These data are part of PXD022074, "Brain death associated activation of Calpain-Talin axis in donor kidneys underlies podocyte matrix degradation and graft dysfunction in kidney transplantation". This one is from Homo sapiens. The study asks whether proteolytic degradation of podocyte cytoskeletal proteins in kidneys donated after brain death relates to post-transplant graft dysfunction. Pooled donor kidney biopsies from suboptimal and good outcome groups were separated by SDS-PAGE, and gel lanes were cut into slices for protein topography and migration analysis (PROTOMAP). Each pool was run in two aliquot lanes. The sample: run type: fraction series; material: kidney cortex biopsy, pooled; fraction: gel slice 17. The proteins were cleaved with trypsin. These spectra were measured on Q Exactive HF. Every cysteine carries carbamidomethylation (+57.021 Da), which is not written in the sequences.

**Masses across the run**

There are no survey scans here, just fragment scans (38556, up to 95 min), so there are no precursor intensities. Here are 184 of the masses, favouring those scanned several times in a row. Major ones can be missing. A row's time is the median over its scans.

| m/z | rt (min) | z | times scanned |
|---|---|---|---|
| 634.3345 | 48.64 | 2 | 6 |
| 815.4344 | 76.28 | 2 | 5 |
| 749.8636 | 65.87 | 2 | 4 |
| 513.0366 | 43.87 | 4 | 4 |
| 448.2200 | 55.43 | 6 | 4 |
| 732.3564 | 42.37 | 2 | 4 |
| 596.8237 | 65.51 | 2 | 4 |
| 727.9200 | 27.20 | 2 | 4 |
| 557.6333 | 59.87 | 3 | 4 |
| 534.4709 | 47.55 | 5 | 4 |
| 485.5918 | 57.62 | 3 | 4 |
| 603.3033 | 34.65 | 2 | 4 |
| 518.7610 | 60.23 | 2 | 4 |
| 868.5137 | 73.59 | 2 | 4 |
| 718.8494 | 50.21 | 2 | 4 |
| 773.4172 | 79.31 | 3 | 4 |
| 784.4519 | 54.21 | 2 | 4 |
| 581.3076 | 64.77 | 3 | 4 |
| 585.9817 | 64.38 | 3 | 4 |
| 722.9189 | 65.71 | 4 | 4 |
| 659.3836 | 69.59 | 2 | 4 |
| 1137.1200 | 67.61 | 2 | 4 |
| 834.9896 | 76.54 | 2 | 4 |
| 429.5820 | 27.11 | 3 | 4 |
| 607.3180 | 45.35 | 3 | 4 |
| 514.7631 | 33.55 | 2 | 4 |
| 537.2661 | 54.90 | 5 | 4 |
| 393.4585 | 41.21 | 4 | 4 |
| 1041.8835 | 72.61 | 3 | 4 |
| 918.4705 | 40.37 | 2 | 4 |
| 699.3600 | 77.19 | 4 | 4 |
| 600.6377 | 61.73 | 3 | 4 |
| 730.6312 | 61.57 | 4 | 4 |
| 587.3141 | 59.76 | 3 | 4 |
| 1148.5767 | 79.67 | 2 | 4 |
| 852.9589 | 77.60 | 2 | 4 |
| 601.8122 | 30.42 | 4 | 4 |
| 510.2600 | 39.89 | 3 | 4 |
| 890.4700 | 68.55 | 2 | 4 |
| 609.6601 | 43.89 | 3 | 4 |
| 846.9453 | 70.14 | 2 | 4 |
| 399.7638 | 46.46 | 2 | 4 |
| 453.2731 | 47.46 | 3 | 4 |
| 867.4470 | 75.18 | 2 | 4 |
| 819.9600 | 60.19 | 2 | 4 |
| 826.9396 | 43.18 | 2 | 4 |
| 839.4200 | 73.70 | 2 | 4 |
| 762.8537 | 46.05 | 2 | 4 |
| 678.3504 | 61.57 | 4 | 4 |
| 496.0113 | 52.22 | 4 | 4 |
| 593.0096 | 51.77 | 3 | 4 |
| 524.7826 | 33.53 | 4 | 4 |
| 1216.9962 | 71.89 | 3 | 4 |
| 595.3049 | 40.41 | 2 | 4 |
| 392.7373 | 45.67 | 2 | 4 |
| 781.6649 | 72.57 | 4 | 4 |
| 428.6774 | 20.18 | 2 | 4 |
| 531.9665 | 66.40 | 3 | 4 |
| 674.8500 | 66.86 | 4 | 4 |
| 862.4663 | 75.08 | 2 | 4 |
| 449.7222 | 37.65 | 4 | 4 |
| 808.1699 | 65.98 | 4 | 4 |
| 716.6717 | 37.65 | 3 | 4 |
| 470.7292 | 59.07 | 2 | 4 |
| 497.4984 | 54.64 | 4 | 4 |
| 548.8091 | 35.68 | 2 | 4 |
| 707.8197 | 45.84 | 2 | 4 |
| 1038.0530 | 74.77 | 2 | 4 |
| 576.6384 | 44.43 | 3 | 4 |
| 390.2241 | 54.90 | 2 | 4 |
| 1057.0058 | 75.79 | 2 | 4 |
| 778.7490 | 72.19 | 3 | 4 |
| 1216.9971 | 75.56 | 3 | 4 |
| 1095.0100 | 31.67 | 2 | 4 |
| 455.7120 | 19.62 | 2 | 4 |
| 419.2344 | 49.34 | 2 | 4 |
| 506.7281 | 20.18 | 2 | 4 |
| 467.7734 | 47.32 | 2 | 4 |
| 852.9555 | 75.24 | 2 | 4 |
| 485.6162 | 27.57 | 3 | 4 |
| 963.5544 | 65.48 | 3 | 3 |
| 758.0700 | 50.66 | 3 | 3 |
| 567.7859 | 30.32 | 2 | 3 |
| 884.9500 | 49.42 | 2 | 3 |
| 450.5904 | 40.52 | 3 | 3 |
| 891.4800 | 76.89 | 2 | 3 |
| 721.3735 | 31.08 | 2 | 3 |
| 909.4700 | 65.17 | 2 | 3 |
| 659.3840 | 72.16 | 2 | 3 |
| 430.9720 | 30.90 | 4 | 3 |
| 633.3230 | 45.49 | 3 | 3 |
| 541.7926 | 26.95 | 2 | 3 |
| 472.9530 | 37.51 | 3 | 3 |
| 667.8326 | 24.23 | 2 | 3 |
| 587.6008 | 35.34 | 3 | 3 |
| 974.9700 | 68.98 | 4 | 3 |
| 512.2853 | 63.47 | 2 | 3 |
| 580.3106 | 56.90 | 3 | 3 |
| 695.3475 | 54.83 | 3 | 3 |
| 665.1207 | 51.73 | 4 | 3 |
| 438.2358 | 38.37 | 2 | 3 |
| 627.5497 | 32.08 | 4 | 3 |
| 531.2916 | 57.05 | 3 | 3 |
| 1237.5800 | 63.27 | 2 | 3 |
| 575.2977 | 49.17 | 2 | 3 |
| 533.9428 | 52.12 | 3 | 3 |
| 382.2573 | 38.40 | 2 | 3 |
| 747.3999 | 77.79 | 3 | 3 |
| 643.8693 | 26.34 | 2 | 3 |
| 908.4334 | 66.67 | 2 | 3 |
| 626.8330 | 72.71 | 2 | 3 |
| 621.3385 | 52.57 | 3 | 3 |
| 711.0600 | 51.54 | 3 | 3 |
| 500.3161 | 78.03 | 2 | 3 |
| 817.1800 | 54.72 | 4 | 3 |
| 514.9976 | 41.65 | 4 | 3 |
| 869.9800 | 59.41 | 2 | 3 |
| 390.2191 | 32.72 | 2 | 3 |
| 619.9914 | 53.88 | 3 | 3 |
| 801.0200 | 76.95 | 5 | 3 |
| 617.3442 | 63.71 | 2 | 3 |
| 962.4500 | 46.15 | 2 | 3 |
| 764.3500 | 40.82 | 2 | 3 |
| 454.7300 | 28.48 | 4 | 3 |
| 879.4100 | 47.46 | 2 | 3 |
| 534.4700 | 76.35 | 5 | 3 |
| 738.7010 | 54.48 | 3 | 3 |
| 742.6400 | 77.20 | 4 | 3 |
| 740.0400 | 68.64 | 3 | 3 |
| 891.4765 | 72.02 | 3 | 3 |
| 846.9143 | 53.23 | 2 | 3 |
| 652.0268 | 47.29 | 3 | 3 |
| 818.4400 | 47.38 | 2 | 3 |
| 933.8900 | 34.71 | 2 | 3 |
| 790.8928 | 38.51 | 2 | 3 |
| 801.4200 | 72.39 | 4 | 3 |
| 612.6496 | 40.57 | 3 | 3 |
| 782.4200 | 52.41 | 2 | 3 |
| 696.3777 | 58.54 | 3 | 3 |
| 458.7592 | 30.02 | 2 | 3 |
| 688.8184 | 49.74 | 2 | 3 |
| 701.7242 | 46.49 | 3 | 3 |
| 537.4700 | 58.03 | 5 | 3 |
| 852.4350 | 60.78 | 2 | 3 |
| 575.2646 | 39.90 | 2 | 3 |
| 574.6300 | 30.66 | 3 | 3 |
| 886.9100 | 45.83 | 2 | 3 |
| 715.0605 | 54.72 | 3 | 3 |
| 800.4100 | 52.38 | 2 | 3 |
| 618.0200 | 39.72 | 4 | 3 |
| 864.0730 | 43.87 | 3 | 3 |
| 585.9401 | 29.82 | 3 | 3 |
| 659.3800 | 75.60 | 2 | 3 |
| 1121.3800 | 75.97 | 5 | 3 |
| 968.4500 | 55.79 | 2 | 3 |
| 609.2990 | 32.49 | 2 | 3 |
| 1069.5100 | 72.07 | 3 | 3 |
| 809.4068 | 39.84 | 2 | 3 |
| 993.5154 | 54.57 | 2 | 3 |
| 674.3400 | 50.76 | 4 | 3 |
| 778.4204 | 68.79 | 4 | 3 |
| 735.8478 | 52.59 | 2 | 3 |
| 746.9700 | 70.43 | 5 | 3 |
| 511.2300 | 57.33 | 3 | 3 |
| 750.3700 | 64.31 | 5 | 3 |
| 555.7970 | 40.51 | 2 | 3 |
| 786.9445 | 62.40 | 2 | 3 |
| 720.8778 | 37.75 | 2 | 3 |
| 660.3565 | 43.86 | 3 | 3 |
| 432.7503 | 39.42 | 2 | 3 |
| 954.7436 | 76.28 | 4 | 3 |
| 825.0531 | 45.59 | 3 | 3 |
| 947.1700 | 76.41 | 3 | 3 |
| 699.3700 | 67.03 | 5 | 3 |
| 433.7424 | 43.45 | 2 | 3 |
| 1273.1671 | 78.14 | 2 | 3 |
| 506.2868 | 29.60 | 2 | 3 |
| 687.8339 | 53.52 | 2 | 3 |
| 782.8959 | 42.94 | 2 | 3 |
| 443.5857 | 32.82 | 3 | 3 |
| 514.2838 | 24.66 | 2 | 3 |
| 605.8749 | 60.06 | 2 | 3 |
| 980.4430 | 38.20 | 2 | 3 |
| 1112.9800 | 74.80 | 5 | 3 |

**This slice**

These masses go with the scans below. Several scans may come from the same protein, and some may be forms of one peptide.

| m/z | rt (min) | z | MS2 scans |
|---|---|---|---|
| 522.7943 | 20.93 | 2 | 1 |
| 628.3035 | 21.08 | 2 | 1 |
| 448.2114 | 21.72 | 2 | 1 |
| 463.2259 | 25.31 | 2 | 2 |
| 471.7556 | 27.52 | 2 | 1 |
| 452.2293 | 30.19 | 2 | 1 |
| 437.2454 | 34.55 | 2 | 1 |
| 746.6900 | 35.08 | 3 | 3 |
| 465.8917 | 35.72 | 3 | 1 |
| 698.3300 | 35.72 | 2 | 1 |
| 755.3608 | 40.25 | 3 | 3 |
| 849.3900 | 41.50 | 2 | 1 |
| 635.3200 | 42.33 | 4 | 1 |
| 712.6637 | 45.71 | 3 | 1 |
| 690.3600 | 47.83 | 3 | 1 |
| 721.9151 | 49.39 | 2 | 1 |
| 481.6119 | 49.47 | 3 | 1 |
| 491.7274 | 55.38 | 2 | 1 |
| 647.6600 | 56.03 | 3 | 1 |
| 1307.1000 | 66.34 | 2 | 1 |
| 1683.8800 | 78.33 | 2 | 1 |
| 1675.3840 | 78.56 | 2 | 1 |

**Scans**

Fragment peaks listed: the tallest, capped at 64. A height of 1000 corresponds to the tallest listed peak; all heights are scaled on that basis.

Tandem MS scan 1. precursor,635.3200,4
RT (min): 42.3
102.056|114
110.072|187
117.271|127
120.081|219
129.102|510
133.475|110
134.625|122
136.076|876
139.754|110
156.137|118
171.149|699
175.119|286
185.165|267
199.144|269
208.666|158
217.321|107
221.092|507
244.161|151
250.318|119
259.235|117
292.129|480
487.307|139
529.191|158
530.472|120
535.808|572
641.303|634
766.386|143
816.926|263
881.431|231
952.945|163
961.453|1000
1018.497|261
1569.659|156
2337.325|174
Candidate: YGALVICETSEQKTNLEDVGRR
Certainty: high
Source protein: Elongation factor Ts, mitochondrial (TSFM, P43897)
Ion assignments: y1 (175.119); y4 (487.307); y4++ (244.161); y13++ (766.386); y14++ (816.926); y15++ (881.431); y16++ (961.453); y16+++ (641.303); b2 (221.092); b3 (292.129); y16-NH3++ (952.945); E immonium (102.056); Y immonium (136.076)

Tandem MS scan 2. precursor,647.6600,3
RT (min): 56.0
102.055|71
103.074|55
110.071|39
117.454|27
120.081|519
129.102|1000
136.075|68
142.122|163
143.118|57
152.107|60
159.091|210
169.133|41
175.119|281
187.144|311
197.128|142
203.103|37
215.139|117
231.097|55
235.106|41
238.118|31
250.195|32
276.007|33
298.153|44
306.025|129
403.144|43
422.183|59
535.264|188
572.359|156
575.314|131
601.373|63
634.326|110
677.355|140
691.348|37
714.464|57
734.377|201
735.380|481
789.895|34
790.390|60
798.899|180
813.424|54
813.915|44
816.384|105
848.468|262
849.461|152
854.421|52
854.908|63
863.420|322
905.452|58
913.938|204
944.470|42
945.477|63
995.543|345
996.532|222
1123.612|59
Candidate: LTEENGFWYLDQIRR isolated at M+1
Certainty: very high
Source protein: Arylamine N-acetyltransferase 1 (NAT1, P18440)
Ion assignments: y1 (175.119); y4 (572.359); y8++ (575.314); y10++ (677.355); y11++ (734.377); y12++ (798.899); y13++ (863.420); y14++ (913.938); b2 (215.139); y12-H2O++ (789.895); y12-NH3++ (790.390); y13-H2O++ (854.421); y13-NH3++ (854.908); b2-H2O (197.128); a2 (187.144); int(TE-CO) (203.103); int(TE) (231.097); E immonium (102.055); F immonium (120.081); Y immonium (136.075); W immonium (159.091)

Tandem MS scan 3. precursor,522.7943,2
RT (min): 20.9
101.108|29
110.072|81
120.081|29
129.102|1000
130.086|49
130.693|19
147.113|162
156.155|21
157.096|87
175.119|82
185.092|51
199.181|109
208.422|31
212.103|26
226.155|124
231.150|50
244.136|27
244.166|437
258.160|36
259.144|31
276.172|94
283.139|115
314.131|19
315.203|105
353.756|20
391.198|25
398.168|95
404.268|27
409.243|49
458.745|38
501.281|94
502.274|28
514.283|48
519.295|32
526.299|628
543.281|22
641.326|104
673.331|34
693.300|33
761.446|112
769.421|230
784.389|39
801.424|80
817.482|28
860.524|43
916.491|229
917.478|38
Candidate: KFKDPNAPK
Certainty: very high
Source protein: High mobility group protein B1 (HMGB1, P09429) (or a close relative)
Ion assignments: y1 (147.113); y2 (244.166); y3 (315.203); y5 (526.299); y6 (641.326); y7 (769.421); y8 (916.491); y8++ (458.745); b2 (276.172); b3 (404.268); b4 (519.295); b7 (801.424); y1-H2O (129.102); y1-NH3 (130.086); y2-H2O (226.155); b2-H2O (258.160); b2-NH3 (259.144); b4-H2O (501.281); a1 (101.108); prec-NH3++ (514.283); int(PN) (212.103); int(PNA) (283.139); int(FKD) (391.198); int(DPNA) (398.168); F immonium (120.081)

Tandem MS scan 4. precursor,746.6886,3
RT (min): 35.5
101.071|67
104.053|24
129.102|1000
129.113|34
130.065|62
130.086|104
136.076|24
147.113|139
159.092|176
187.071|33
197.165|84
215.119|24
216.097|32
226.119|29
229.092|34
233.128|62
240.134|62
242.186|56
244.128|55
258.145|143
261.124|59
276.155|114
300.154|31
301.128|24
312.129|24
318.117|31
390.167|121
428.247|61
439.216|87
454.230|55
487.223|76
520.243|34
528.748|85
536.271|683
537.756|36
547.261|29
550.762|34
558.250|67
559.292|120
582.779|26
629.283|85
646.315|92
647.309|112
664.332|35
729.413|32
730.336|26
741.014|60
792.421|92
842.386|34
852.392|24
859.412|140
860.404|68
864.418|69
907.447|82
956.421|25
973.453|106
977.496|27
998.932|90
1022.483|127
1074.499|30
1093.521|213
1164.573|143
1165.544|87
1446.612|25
Candidate: KLGEMWNNTAADDKQPYEK
Certainty: very high
Source protein: High mobility group protein B1 (HMGB1, P09429)
Ion assignments: y1 (147.113); y2 (276.155); y3 (439.216); y4 (536.271); y5 (664.332); y6 (792.421); y7 (907.447); y7++ (454.230); y8 (1022.483); y9 (1093.521); y9++ (547.261); y10 (1164.573); y10++ (582.779); y17++ (998.932); b2 (242.186); b4 (428.247); b5 (559.292); b7 (859.412); b8 (973.453); b8++ (487.223); b9 (1074.499); b9++ (537.756); b13 (1446.612); y1-H2O (129.102); y1-NH3 (130.086); y2-H2O (258.145); y5-H2O (646.315); y5-NH3 (647.309); b7-NH3 (842.386); b8-NH3 (956.421); b9-H2O++ (528.748); prec-NH3+++ (741.014); int(GE) (187.071); int(NT) (216.097); int(QP) (226.119); int(NN) (229.092); int(PY-CO) (233.128); int(DK) (244.128); int(PY) (261.124); int(LGE) (300.154); int(WN) (301.128); int(PYE) (390.167); Q immonium (101.071); M immonium (104.053); Y immonium (136.076); W immonium (159.092)

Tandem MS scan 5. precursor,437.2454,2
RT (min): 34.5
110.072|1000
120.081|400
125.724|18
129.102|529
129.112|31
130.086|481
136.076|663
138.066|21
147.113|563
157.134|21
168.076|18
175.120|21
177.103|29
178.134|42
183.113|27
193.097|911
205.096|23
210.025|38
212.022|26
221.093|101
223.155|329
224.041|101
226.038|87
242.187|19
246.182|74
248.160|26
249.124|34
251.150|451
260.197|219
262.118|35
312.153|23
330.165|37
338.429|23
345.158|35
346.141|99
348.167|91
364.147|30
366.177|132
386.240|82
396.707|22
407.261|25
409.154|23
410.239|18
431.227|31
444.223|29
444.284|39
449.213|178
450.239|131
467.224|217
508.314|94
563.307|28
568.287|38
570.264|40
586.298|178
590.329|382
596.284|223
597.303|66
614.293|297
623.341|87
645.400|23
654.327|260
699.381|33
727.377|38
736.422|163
Candidate: HLDTFLK
Certainty: very high
Source protein: Thiopurine S-methyltransferase (TPMT, P51580)
Ion assignments: y1 (147.113); y2 (260.197); y3 (407.261); y4 (508.314); y5 (623.341); y6 (736.422); b2 (251.150); b3 (366.177); b4 (467.224); b5 (614.293); b6 (727.377); y1-H2O (129.102); y1-NH3 (130.086); y2-H2O (242.187); b3-H2O (348.167); b4-H2O (449.213); b5-H2O (596.284); a2 (223.155); a5 (586.298); a6 (699.381); int(TF) (249.124); int(LDT-H2O) (312.153); int(LDT) (330.165); int(DTF-H2O) (346.141); int(DTF) (364.147); H immonium (110.072); F immonium (120.081)

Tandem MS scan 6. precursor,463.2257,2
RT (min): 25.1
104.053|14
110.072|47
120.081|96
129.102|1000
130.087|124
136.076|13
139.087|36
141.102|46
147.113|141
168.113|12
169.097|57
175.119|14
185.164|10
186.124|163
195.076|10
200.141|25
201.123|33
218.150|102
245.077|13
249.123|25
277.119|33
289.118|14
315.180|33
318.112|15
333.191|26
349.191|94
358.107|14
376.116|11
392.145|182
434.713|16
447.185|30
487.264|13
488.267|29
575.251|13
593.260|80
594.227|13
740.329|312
Candidate: GKFEDMAK
Certainty: very high
Source protein: High mobility group protein B1 (HMGB1, P09429) (or a close relative)
Ion assignments: y1 (147.113); y2 (218.150); y3 (349.191); y5 (593.260); y6 (740.329); y7++ (434.713); b2 (186.124); b3 (333.191); y1-H2O (129.102); y1-NH3 (130.087); y2-H2O (200.141); y2-NH3 (201.123); y5-H2O (575.251); b2-H2O (168.113); b2-NH3 (169.097); b3-H2O (315.180); int(ED) (245.077); int(FE-CO) (249.123); int(FE) (277.119); int(DMA) (318.112); int(EDM-H2O) (358.107); int(EDM) (376.116); int(FED) (392.145); M immonium (104.053); F immonium (120.081)

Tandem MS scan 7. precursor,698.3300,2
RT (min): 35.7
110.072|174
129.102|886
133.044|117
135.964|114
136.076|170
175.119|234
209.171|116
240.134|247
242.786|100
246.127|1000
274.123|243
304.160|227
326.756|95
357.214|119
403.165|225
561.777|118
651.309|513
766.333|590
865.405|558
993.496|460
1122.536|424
Candidate: CLEKVDAFEER
Certainty: very high
Source protein: Thiopurine S-methyltransferase (TPMT, P51580)
Ion assignments: y1 (175.119); y2 (304.160); y5 (651.309); y6 (766.333); y7 (865.405); y8 (993.496); y9 (1122.536); y9++ (561.777); b2 (274.123); b3 (403.165); a1 (133.044); a2 (246.127); int(EKV) (357.214)

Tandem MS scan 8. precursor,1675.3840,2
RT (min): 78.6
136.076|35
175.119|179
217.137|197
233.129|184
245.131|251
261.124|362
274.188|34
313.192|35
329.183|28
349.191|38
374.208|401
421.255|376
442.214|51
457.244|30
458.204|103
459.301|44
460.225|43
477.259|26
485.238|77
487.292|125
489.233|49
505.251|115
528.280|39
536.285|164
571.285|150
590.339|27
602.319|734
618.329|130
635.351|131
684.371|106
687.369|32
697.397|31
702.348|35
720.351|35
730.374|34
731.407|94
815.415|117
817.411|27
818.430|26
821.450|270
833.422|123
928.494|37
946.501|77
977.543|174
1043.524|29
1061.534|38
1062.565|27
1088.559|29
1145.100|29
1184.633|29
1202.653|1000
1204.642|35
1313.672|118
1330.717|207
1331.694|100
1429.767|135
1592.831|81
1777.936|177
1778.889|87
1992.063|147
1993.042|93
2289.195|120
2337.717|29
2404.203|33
Candidate: MLSQPYLLDPSITLGQYVQPQGVSVVDFVR
Certainty: very high
Source protein: Elongation factor Ts, mitochondrial (TSFM, P43897)
Ion assignments: y1 (175.119); y2 (274.188); y3 (421.255); y4 (536.285); y5 (635.351); y7 (821.450); y9 (977.543); y11 (1202.653); y12 (1330.717); y13 (1429.767); y14 (1592.831); y16 (1777.936); y18 (1992.063); y21 (2289.195); y21++ (1145.100); y22 (2404.203); b2 (245.131); b4 (460.225); b6 (720.351); b7 (833.422); b8 (946.501); b9 (1061.534); y5-NH3 (618.329); y10-NH3 (1088.559); y11-H2O (1184.633); y12-NH3 (1313.672); b4-H2O (442.214); b7-H2O (815.415); b8-H2O (928.494); b9-H2O (1043.524); a2 (217.137); int(PY-CO) (233.129); int(PY) (261.124); int(LSQ) (329.183); int(PYL) (374.208); int(PYLL) (487.292); int(PYLLD) (602.319); Y immonium (136.076)

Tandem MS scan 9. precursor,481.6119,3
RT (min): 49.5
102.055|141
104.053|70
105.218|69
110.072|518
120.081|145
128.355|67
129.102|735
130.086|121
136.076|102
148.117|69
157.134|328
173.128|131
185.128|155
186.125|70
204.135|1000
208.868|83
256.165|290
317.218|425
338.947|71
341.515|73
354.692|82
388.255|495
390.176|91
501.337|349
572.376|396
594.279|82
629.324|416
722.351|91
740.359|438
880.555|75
Candidate: EGSLKDQLALAIGK
Certainty: high
Source protein: Elongation factor Ts, mitochondrial (TSFM, P43897)
Ion assignments: y2 (204.135); y3 (317.218); y4 (388.255); y5 (501.337); y6 (572.376); y1-H2O (129.102); y1-NH3 (130.086); y2-H2O (186.125); b7-H2O (740.359); a1 (102.055); int(LA-CO) (157.134); int(LA) (185.128); int(ALA) (256.165)

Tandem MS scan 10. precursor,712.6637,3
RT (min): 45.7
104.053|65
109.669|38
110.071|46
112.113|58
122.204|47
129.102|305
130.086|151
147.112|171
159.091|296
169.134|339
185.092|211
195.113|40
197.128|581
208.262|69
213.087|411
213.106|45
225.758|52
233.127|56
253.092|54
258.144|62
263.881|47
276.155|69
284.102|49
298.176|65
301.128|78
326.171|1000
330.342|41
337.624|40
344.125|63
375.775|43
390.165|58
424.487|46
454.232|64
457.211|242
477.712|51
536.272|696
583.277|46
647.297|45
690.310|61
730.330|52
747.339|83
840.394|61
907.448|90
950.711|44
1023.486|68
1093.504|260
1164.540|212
Against scan 4, the neutral mass is about 102.07 Da lighter. The peaks in common include that scan's y1, y2, y4, y7, y7++ and y9. Shifted by that mass: that scan's b4 to 326.171 (b3 here), b5 to 457.211 (b4 here).
Candidate: (+26.02)-LGEMWNNTAADDKQPYEK
Certainty: high
Source protein: High mobility group protein B1 (HMGB1, P09429)
Ion assignments: y1 (147.112); y2 (276.155); y4 (536.272); y7 (907.448); y7++ (454.232); y9 (1093.504); y10 (1164.540); y13++ (747.339); y14++ (840.394); b2 (197.128); b3 (326.171); b4 (457.211); y1-H2O (129.102); y1-NH3 (130.086); y2-H2O (258.144); y5-NH3 (647.297); a1 (112.113); a2 (169.134); a3 (298.176); int(WN) (301.128); int(PYE) (390.165); M immonium (104.053); W immonium (159.091)

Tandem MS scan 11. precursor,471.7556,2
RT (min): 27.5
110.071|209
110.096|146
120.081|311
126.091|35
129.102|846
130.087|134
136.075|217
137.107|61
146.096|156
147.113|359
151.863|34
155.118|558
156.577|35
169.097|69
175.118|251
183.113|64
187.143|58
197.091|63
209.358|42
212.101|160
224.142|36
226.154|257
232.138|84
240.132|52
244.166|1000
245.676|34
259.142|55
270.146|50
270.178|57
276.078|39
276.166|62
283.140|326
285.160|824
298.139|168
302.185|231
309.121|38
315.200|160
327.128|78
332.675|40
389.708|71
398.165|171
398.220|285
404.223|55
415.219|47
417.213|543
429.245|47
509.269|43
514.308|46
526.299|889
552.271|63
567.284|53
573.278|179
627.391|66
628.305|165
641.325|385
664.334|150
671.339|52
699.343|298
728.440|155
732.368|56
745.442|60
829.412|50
Against scan 3, this peptide measures about 102.08 Da lighter. Shared peaks include that scan's y1, y2, y3, y5 and y6. Shifted by that mass: scan 3's b3 to 302.185 (b2 here), b4 to 417.213 (b3 here), b7 to 699.343 (b6 here).
Candidate: (+26.02)-FKDPNAPK
Certainty: high
Source protein: High mobility group protein B1 (HMGB1, P09429) (or a close relative)
Ion assignments: y1 (147.113); y2 (244.166); y3 (315.200); y4 (429.245); y5 (526.299); y6 (641.325); b2 (302.185); b3 (417.213); b5 (628.305); b6 (699.343); y1-H2O (129.102); y1-NH3 (130.087); y2-H2O (226.154); y5-NH3 (509.269); b2-NH3 (285.160); a1 (146.096); int(AP) (169.097); int(PN) (212.101); int(PNA) (283.140); int(DPN) (327.128); int(DPNA) (398.165); F immonium (120.081)

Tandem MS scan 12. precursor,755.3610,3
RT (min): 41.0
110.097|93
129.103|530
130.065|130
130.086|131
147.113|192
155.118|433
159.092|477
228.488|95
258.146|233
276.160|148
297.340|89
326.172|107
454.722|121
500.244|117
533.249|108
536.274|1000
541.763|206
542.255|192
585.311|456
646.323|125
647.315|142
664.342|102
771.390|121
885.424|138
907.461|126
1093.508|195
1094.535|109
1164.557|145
Compared with scan 4, this peptide measures about 26.02 Da heavier. Shared peaks include scan 4's y1, y2, y4, y5, y7, y9 and y10. Moved by the same mass, divided by the ion's charge: that scan's b5 to 585.311, b7 to 885.424, b8++ to 500.244.
Candidate: (+26.02)-KLGEMWNNTAADDKQPYEK
Certainty: high
Source protein: High mobility group protein B1 (HMGB1, P09429)
Ion assignments: y1 (147.113); y2 (276.160); y4 (536.274); y5 (664.342); y7 (907.461); y9 (1093.508); y10 (1164.557); b1 (155.118); b5 (585.311); b6 (771.390); b7 (885.424); b8++ (500.244); y1-H2O (129.103); y1-NH3 (130.086); y2-H2O (258.146); y5-H2O (646.323); y5-NH3 (647.315); b9-H2O++ (541.763); b9-NH3++ (542.255); W immonium (159.092)

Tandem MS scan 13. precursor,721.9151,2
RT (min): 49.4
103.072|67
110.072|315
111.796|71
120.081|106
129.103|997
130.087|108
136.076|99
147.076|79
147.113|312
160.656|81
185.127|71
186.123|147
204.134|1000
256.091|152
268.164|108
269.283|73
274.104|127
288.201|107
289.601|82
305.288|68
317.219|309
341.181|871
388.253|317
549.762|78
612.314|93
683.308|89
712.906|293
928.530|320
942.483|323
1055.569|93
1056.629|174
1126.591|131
Same neutral mass as scan 9, at another charge and at about the same time. Recurring here: scan 9's y2, y3 and y4.
Candidate: EGSLKDQLALAIGK
Certainty: very high
Source protein: Elongation factor Ts, mitochondrial (TSFM, P43897)
Ion assignments: y1 (147.113); y2 (204.134); y3 (317.219); y4 (388.253); y9 (928.530); y10 (1056.629); b3 (274.104); b9 (942.483); b10 (1055.569); b11 (1126.591); y1-H2O (129.103); y1-NH3 (130.087); y2-H2O (186.123); b3-H2O (256.091); prec-H2O++ (712.906); int(LA) (185.127)

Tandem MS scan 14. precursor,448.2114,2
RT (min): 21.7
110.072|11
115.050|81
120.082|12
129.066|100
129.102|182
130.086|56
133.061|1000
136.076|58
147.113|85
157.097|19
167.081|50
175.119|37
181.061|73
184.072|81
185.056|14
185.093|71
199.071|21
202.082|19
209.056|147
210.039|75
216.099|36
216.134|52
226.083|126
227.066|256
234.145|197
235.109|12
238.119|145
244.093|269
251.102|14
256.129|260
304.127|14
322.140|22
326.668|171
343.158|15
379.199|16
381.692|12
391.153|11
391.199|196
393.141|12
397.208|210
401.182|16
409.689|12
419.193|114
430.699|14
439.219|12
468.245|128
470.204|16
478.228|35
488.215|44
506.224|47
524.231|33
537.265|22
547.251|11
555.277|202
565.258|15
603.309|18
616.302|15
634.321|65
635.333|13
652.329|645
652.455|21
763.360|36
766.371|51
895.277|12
Candidate: DQPSAYSK
Certainty: very high
Source protein: Elongation factor Ts, mitochondrial (TSFM, P43897)
Ion assignments: y1 (147.113); y2 (234.145); y3 (397.208); y4 (468.245); y5 (555.277); y6 (652.329); y6++ (326.668); b2 (244.093); y1-H2O (129.102); y1-NH3 (130.086); y2-H2O (216.134); y3-H2O (379.199); y5-H2O (537.265); y6-H2O (634.321); y7-NH3 (763.360); y7-H2O++ (381.692); b2-H2O (226.083); b2-NH3 (227.066); a2 (216.099); int(PS-CO) (157.097); int(PS-H2O) (167.081); int(PS) (185.093); int(AY) (235.109); int(PSA-H2O) (238.119); int(YS) (251.102); int(PSA) (256.129); int(SAY-H2O) (304.127); int(SAY) (322.140); int(PSAY) (419.193); int(PSAYS) (506.224); Y immonium (136.076)

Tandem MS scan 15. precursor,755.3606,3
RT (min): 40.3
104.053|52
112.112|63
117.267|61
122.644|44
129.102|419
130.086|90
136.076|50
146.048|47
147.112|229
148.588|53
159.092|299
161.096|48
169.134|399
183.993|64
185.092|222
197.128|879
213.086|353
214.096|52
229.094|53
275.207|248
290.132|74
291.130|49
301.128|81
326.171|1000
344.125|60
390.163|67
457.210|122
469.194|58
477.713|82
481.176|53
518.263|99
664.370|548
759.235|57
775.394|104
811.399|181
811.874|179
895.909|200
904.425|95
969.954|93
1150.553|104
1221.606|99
Relative to scan 10, this peptide measures about 128.09 Da heavier. The peaks in common include scan 10's b2, b3, b4 and y1. Shifted by that mass, divided by the ion's charge: scan 10's y4 to 664.370 (y5 here), y9 to 1221.606 (y10 here), y13++ to 811.399 (y14++ here), y14++ to 904.425 (y15++ here).
Candidate: (+26.02)-LGEMWNNTAADDKQPYEKK
Certainty: high
Source protein: High mobility group protein B1 (HMGB1, P09429)
Ion assignments: y1 (147.112); y2 (275.207); y5 (664.370); y10 (1221.606); y14++ (811.399); y15++ (904.425); y16++ (969.954); b2 (197.128); b3 (326.171); b4 (457.210); y1-H2O (129.102); y1-NH3 (130.086); y6-NH3 (775.394); y15-NH3++ (895.909); a1 (112.112); a2 (169.134); int(NN) (229.094); int(WN) (301.128); int(PYE) (390.163); int(PYEK) (518.263); M immonium (104.053); Y immonium (136.076); W immonium (159.092)

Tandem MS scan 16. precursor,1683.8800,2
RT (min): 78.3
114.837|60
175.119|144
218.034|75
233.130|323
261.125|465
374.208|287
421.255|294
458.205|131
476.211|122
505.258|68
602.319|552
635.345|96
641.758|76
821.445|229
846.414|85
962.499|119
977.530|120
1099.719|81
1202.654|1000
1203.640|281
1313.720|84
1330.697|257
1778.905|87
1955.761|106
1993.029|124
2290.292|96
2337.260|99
Compared with scan 8, the neutral mass is about 16.99 Da heavier. Shared peaks include that scan's y1, y3, y5, y7, y9, y11 and y12.
Candidate: M(+15.99)LSQPYLLDPSITLGQ(+0.98)YVQPQGVSVVDFVR
Certainty: moderate
Other candidates: M(+15.99)LSQPYLLDPSITLGQYVQPQGVSVVDFVR isolated at M+1 (very low)
Source protein: Elongation factor Ts, mitochondrial (TSFM, P43897)
Ion assignments, taking the likeliest candidate: y1 (175.119); y3 (421.255); y5 (635.345); y7 (821.445); y9 (977.530); y11 (1202.654); y12 (1330.697); y16 (1778.905); y18 (1993.029); b2 (261.125); b4 (476.211); b8 (962.499); b4-H2O (458.205); a2 (233.130); int(PYL) (374.208); int(PYLLD) (602.319)

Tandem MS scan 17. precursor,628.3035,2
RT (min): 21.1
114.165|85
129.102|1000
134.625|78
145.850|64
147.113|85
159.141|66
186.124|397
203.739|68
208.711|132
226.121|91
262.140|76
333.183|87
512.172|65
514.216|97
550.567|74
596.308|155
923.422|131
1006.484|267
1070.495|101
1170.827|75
Relative to scan 6, the neutral mass is about 330.16 Da heavier. The peaks in common include scan 6's b2 and y1. Moved by the same mass: scan 6's y6 to 1070.495 (y9 here).
Candidate: GKFEDM(+15.99)AKADK
Certainty: high
Source protein: High mobility group protein B1 (HMGB1, P09429) (or a close relative)
Ion assignments: y1 (147.113); y2 (262.140); y3 (333.183); y9 (1070.495); b2 (186.124); b8 (923.422); y1-H2O (129.102); y9-CH4SO (1006.484); prec-CH4SO++ (596.308)

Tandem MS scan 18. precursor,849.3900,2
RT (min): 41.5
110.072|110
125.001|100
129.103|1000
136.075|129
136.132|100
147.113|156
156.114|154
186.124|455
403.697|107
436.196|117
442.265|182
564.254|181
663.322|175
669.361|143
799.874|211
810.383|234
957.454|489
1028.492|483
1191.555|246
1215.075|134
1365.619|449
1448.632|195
Candidate: GKM(+15.99)SSYAFFVQTCR
Certainty: very high
Source protein: High mobility group protein B1 (HMGB1, P09429) (or a close relative)
Ion assignments: y3 (436.196); y4 (564.254); y5 (663.322); y6 (810.383); y7 (957.454); y8 (1028.492); y9 (1191.555); y11 (1365.619); b2 (186.124); Y immonium (136.075)

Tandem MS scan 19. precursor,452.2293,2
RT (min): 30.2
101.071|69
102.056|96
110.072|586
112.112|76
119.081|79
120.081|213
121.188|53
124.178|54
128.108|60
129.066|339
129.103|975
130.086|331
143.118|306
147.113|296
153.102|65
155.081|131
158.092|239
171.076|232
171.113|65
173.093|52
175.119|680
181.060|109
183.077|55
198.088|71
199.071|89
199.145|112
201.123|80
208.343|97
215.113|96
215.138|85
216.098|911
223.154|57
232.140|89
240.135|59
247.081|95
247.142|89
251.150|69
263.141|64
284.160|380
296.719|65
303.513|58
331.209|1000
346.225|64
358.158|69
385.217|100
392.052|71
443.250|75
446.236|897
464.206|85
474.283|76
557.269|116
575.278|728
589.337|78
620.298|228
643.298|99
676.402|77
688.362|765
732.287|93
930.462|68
Candidate: TNLEDVGR
Certainty: very high
Source protein: Elongation factor Ts, mitochondrial (TSFM, P43897)
Ion assignments: y1 (175.119); y2 (232.140); y3 (331.209); y4 (446.236); y5 (575.278); y6 (688.362); b2 (216.098); y1-NH3 (158.092); y2-NH3 (215.113); y5-H2O (557.269); b2-H2O (198.088); b2-NH3 (199.071); int(LED) (358.158); E immonium (102.056)

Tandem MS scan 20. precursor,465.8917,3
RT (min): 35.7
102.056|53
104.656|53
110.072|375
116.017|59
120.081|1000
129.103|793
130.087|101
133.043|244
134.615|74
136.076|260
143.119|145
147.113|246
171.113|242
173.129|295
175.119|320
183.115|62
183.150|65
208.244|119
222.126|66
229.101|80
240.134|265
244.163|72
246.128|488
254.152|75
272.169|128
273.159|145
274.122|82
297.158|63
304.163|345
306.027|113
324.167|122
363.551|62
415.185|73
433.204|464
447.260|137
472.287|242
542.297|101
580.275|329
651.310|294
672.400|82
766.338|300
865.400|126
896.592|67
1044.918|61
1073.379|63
The same neutral mass as scan 7, in a different charge state and at about the same time. The peaks in common include scan 7's b2, y1, y2, y5, y6 and y7.
Candidate: CLEKVDAFEER
Certainty: very high
Source protein: Thiopurine S-methyltransferase (TPMT, P51580)
Ion assignments: y1 (175.119); y2 (304.163); y3 (433.204); y4 (580.275); y5 (651.310); y6 (766.338); y7 (865.400); b2 (274.122); a1 (133.043); a2 (246.128); E immonium (102.056); F immonium (120.081)

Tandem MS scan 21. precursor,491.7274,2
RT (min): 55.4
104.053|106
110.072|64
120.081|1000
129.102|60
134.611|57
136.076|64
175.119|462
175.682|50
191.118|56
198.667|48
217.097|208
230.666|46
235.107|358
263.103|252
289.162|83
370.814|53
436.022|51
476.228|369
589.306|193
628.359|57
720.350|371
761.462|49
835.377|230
Candidate: FDMIWDR
Certainty: very high
Source protein: Thiopurine S-methyltransferase (TPMT, P51580)
Ion assignments: y1 (175.119); y3 (476.228); y4 (589.306); y5 (720.350); y6 (835.377); b2 (263.103); a2 (235.107); M immonium (104.053); F immonium (120.081)

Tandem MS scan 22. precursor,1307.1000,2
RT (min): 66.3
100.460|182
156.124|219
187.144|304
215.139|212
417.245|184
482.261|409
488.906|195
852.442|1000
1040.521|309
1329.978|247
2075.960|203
Candidate: TIEDFESMN(+0.98)TYLQTSPSSVFTSK
Certainty: very low
Other candidates: TIEDFESMNTYLQTSPSSVFTSK isolated at M+1 (very low); TIEDFESMNTYLQ(+0.98)TSPSSVFTSK (very low)
Source protein: Arylamine N-acetyltransferase 1 (NAT1, P18440), if the peptide is right
Ion assignments, taking the likeliest candidate: y4 (482.261); y8 (852.442); y10 (1040.521); b2 (215.139); a2 (187.144)

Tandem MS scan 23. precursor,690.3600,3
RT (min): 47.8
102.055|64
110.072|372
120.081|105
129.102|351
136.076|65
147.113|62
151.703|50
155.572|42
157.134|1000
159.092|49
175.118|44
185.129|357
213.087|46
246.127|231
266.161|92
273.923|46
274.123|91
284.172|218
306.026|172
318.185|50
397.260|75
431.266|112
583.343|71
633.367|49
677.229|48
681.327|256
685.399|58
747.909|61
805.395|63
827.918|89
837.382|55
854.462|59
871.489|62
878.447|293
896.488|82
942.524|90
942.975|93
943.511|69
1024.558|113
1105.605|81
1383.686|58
Candidate: ALETCGGDLKQAEIWLHK
Certainty: high
Source protein: Elongation factor Ts, mitochondrial (TSFM, P43897)
Ion assignments: y1 (147.113); y2 (284.172); y3 (397.260); y4 (583.343); y7 (896.488); y8 (1024.558); y10++ (633.367); y13++ (747.909); y14++ (827.918); y15++ (878.447); y16++ (942.975); b2 (185.129); y1-H2O (129.102); y2-H2O (266.161); a2 (157.134); E immonium (102.055); H immonium (110.072); W immonium (159.092)

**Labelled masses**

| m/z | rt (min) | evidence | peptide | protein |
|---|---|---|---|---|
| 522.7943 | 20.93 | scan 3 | KFKDPNAPK | HMGB1 (or a close relative) |
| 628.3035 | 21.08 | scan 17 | GKFEDM(+15.99)AKADK | HMGB1 (or a close relative) |
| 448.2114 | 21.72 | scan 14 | DQPSAYSK | TSFM |
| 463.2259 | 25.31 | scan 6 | GKFEDMAK | HMGB1 (or a close relative) |
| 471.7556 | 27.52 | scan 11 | (+26.02)-FKDPNAPK | HMGB1 (or a close relative) |
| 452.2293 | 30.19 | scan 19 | TNLEDVGR | TSFM |
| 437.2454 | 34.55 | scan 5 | HLDTFLK | TPMT |
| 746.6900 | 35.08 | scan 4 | KLGEMWNNTAADDKQPYEK | HMGB1 |
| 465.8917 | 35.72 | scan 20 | CLEKVDAFEER | TPMT |
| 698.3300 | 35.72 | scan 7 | CLEKVDAFEER | TPMT |
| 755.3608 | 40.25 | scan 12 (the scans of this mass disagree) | (+26.02)-KLGEMWNNTAADDKQPYEK | HMGB1 |
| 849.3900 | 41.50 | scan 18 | GKM(+15.99)SSYAFFVQTCR | HMGB1 (or a close relative) |
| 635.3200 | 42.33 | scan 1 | YGALVICETSEQKTNLEDVGRR | TSFM |
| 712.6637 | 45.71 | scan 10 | (+26.02)-LGEMWNNTAADDKQPYEK | HMGB1 |
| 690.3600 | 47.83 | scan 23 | ALETCGGDLKQAEIWLHK | TSFM |
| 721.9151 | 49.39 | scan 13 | EGSLKDQLALAIGK | TSFM |
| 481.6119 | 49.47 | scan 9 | EGSLKDQLALAIGK | TSFM |
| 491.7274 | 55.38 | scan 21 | FDMIWDR | TPMT |
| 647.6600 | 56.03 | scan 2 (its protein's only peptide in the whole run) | LTEENGFWYLDQIRR isolated at M+1 | NAT1 (rests on one peptide) |
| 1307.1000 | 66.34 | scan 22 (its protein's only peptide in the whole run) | TIEDFESMN(+0.98)TYLQTSPSSVFTSK (only a guess) | NAT1, if the peptide is right (rests on one peptide) |
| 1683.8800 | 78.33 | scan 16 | M(+15.99)LSQPYLLDPSITLGQ(+0.98)YVQPQGVSVVDFVR (uncertain) | TSFM |
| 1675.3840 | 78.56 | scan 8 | MLSQPYLLDPSITLGQYVQPQGVSVVDFVR | TSFM |

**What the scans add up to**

- Scans 1, 8, 9, 13, 14, 16, 19 and 23: 6 peptides of Elongation factor Ts, mitochondrial (TSFM, P43897). These scans cover residues 67-84, 154-161, 179-192, 234-255 and 283-312 of its 325 residues.
- Scans 3, 4, 6, 10, 11, 12, 15, 17 and 18: 8 peptides of High mobility group protein B1 (HMGB1, P09429). These scans cover residues 11-24, 58-68, 88-96 and 128-147 of its 215 residues. 5 of the peptides could also come from a close relative.
- Scans 5, 7, 20 and 21: 3 peptides of Thiopurine S-methyltransferase (TPMT, P51580). These scans cover residues 52-58, 146-152 and 216-226 of its 245 residues.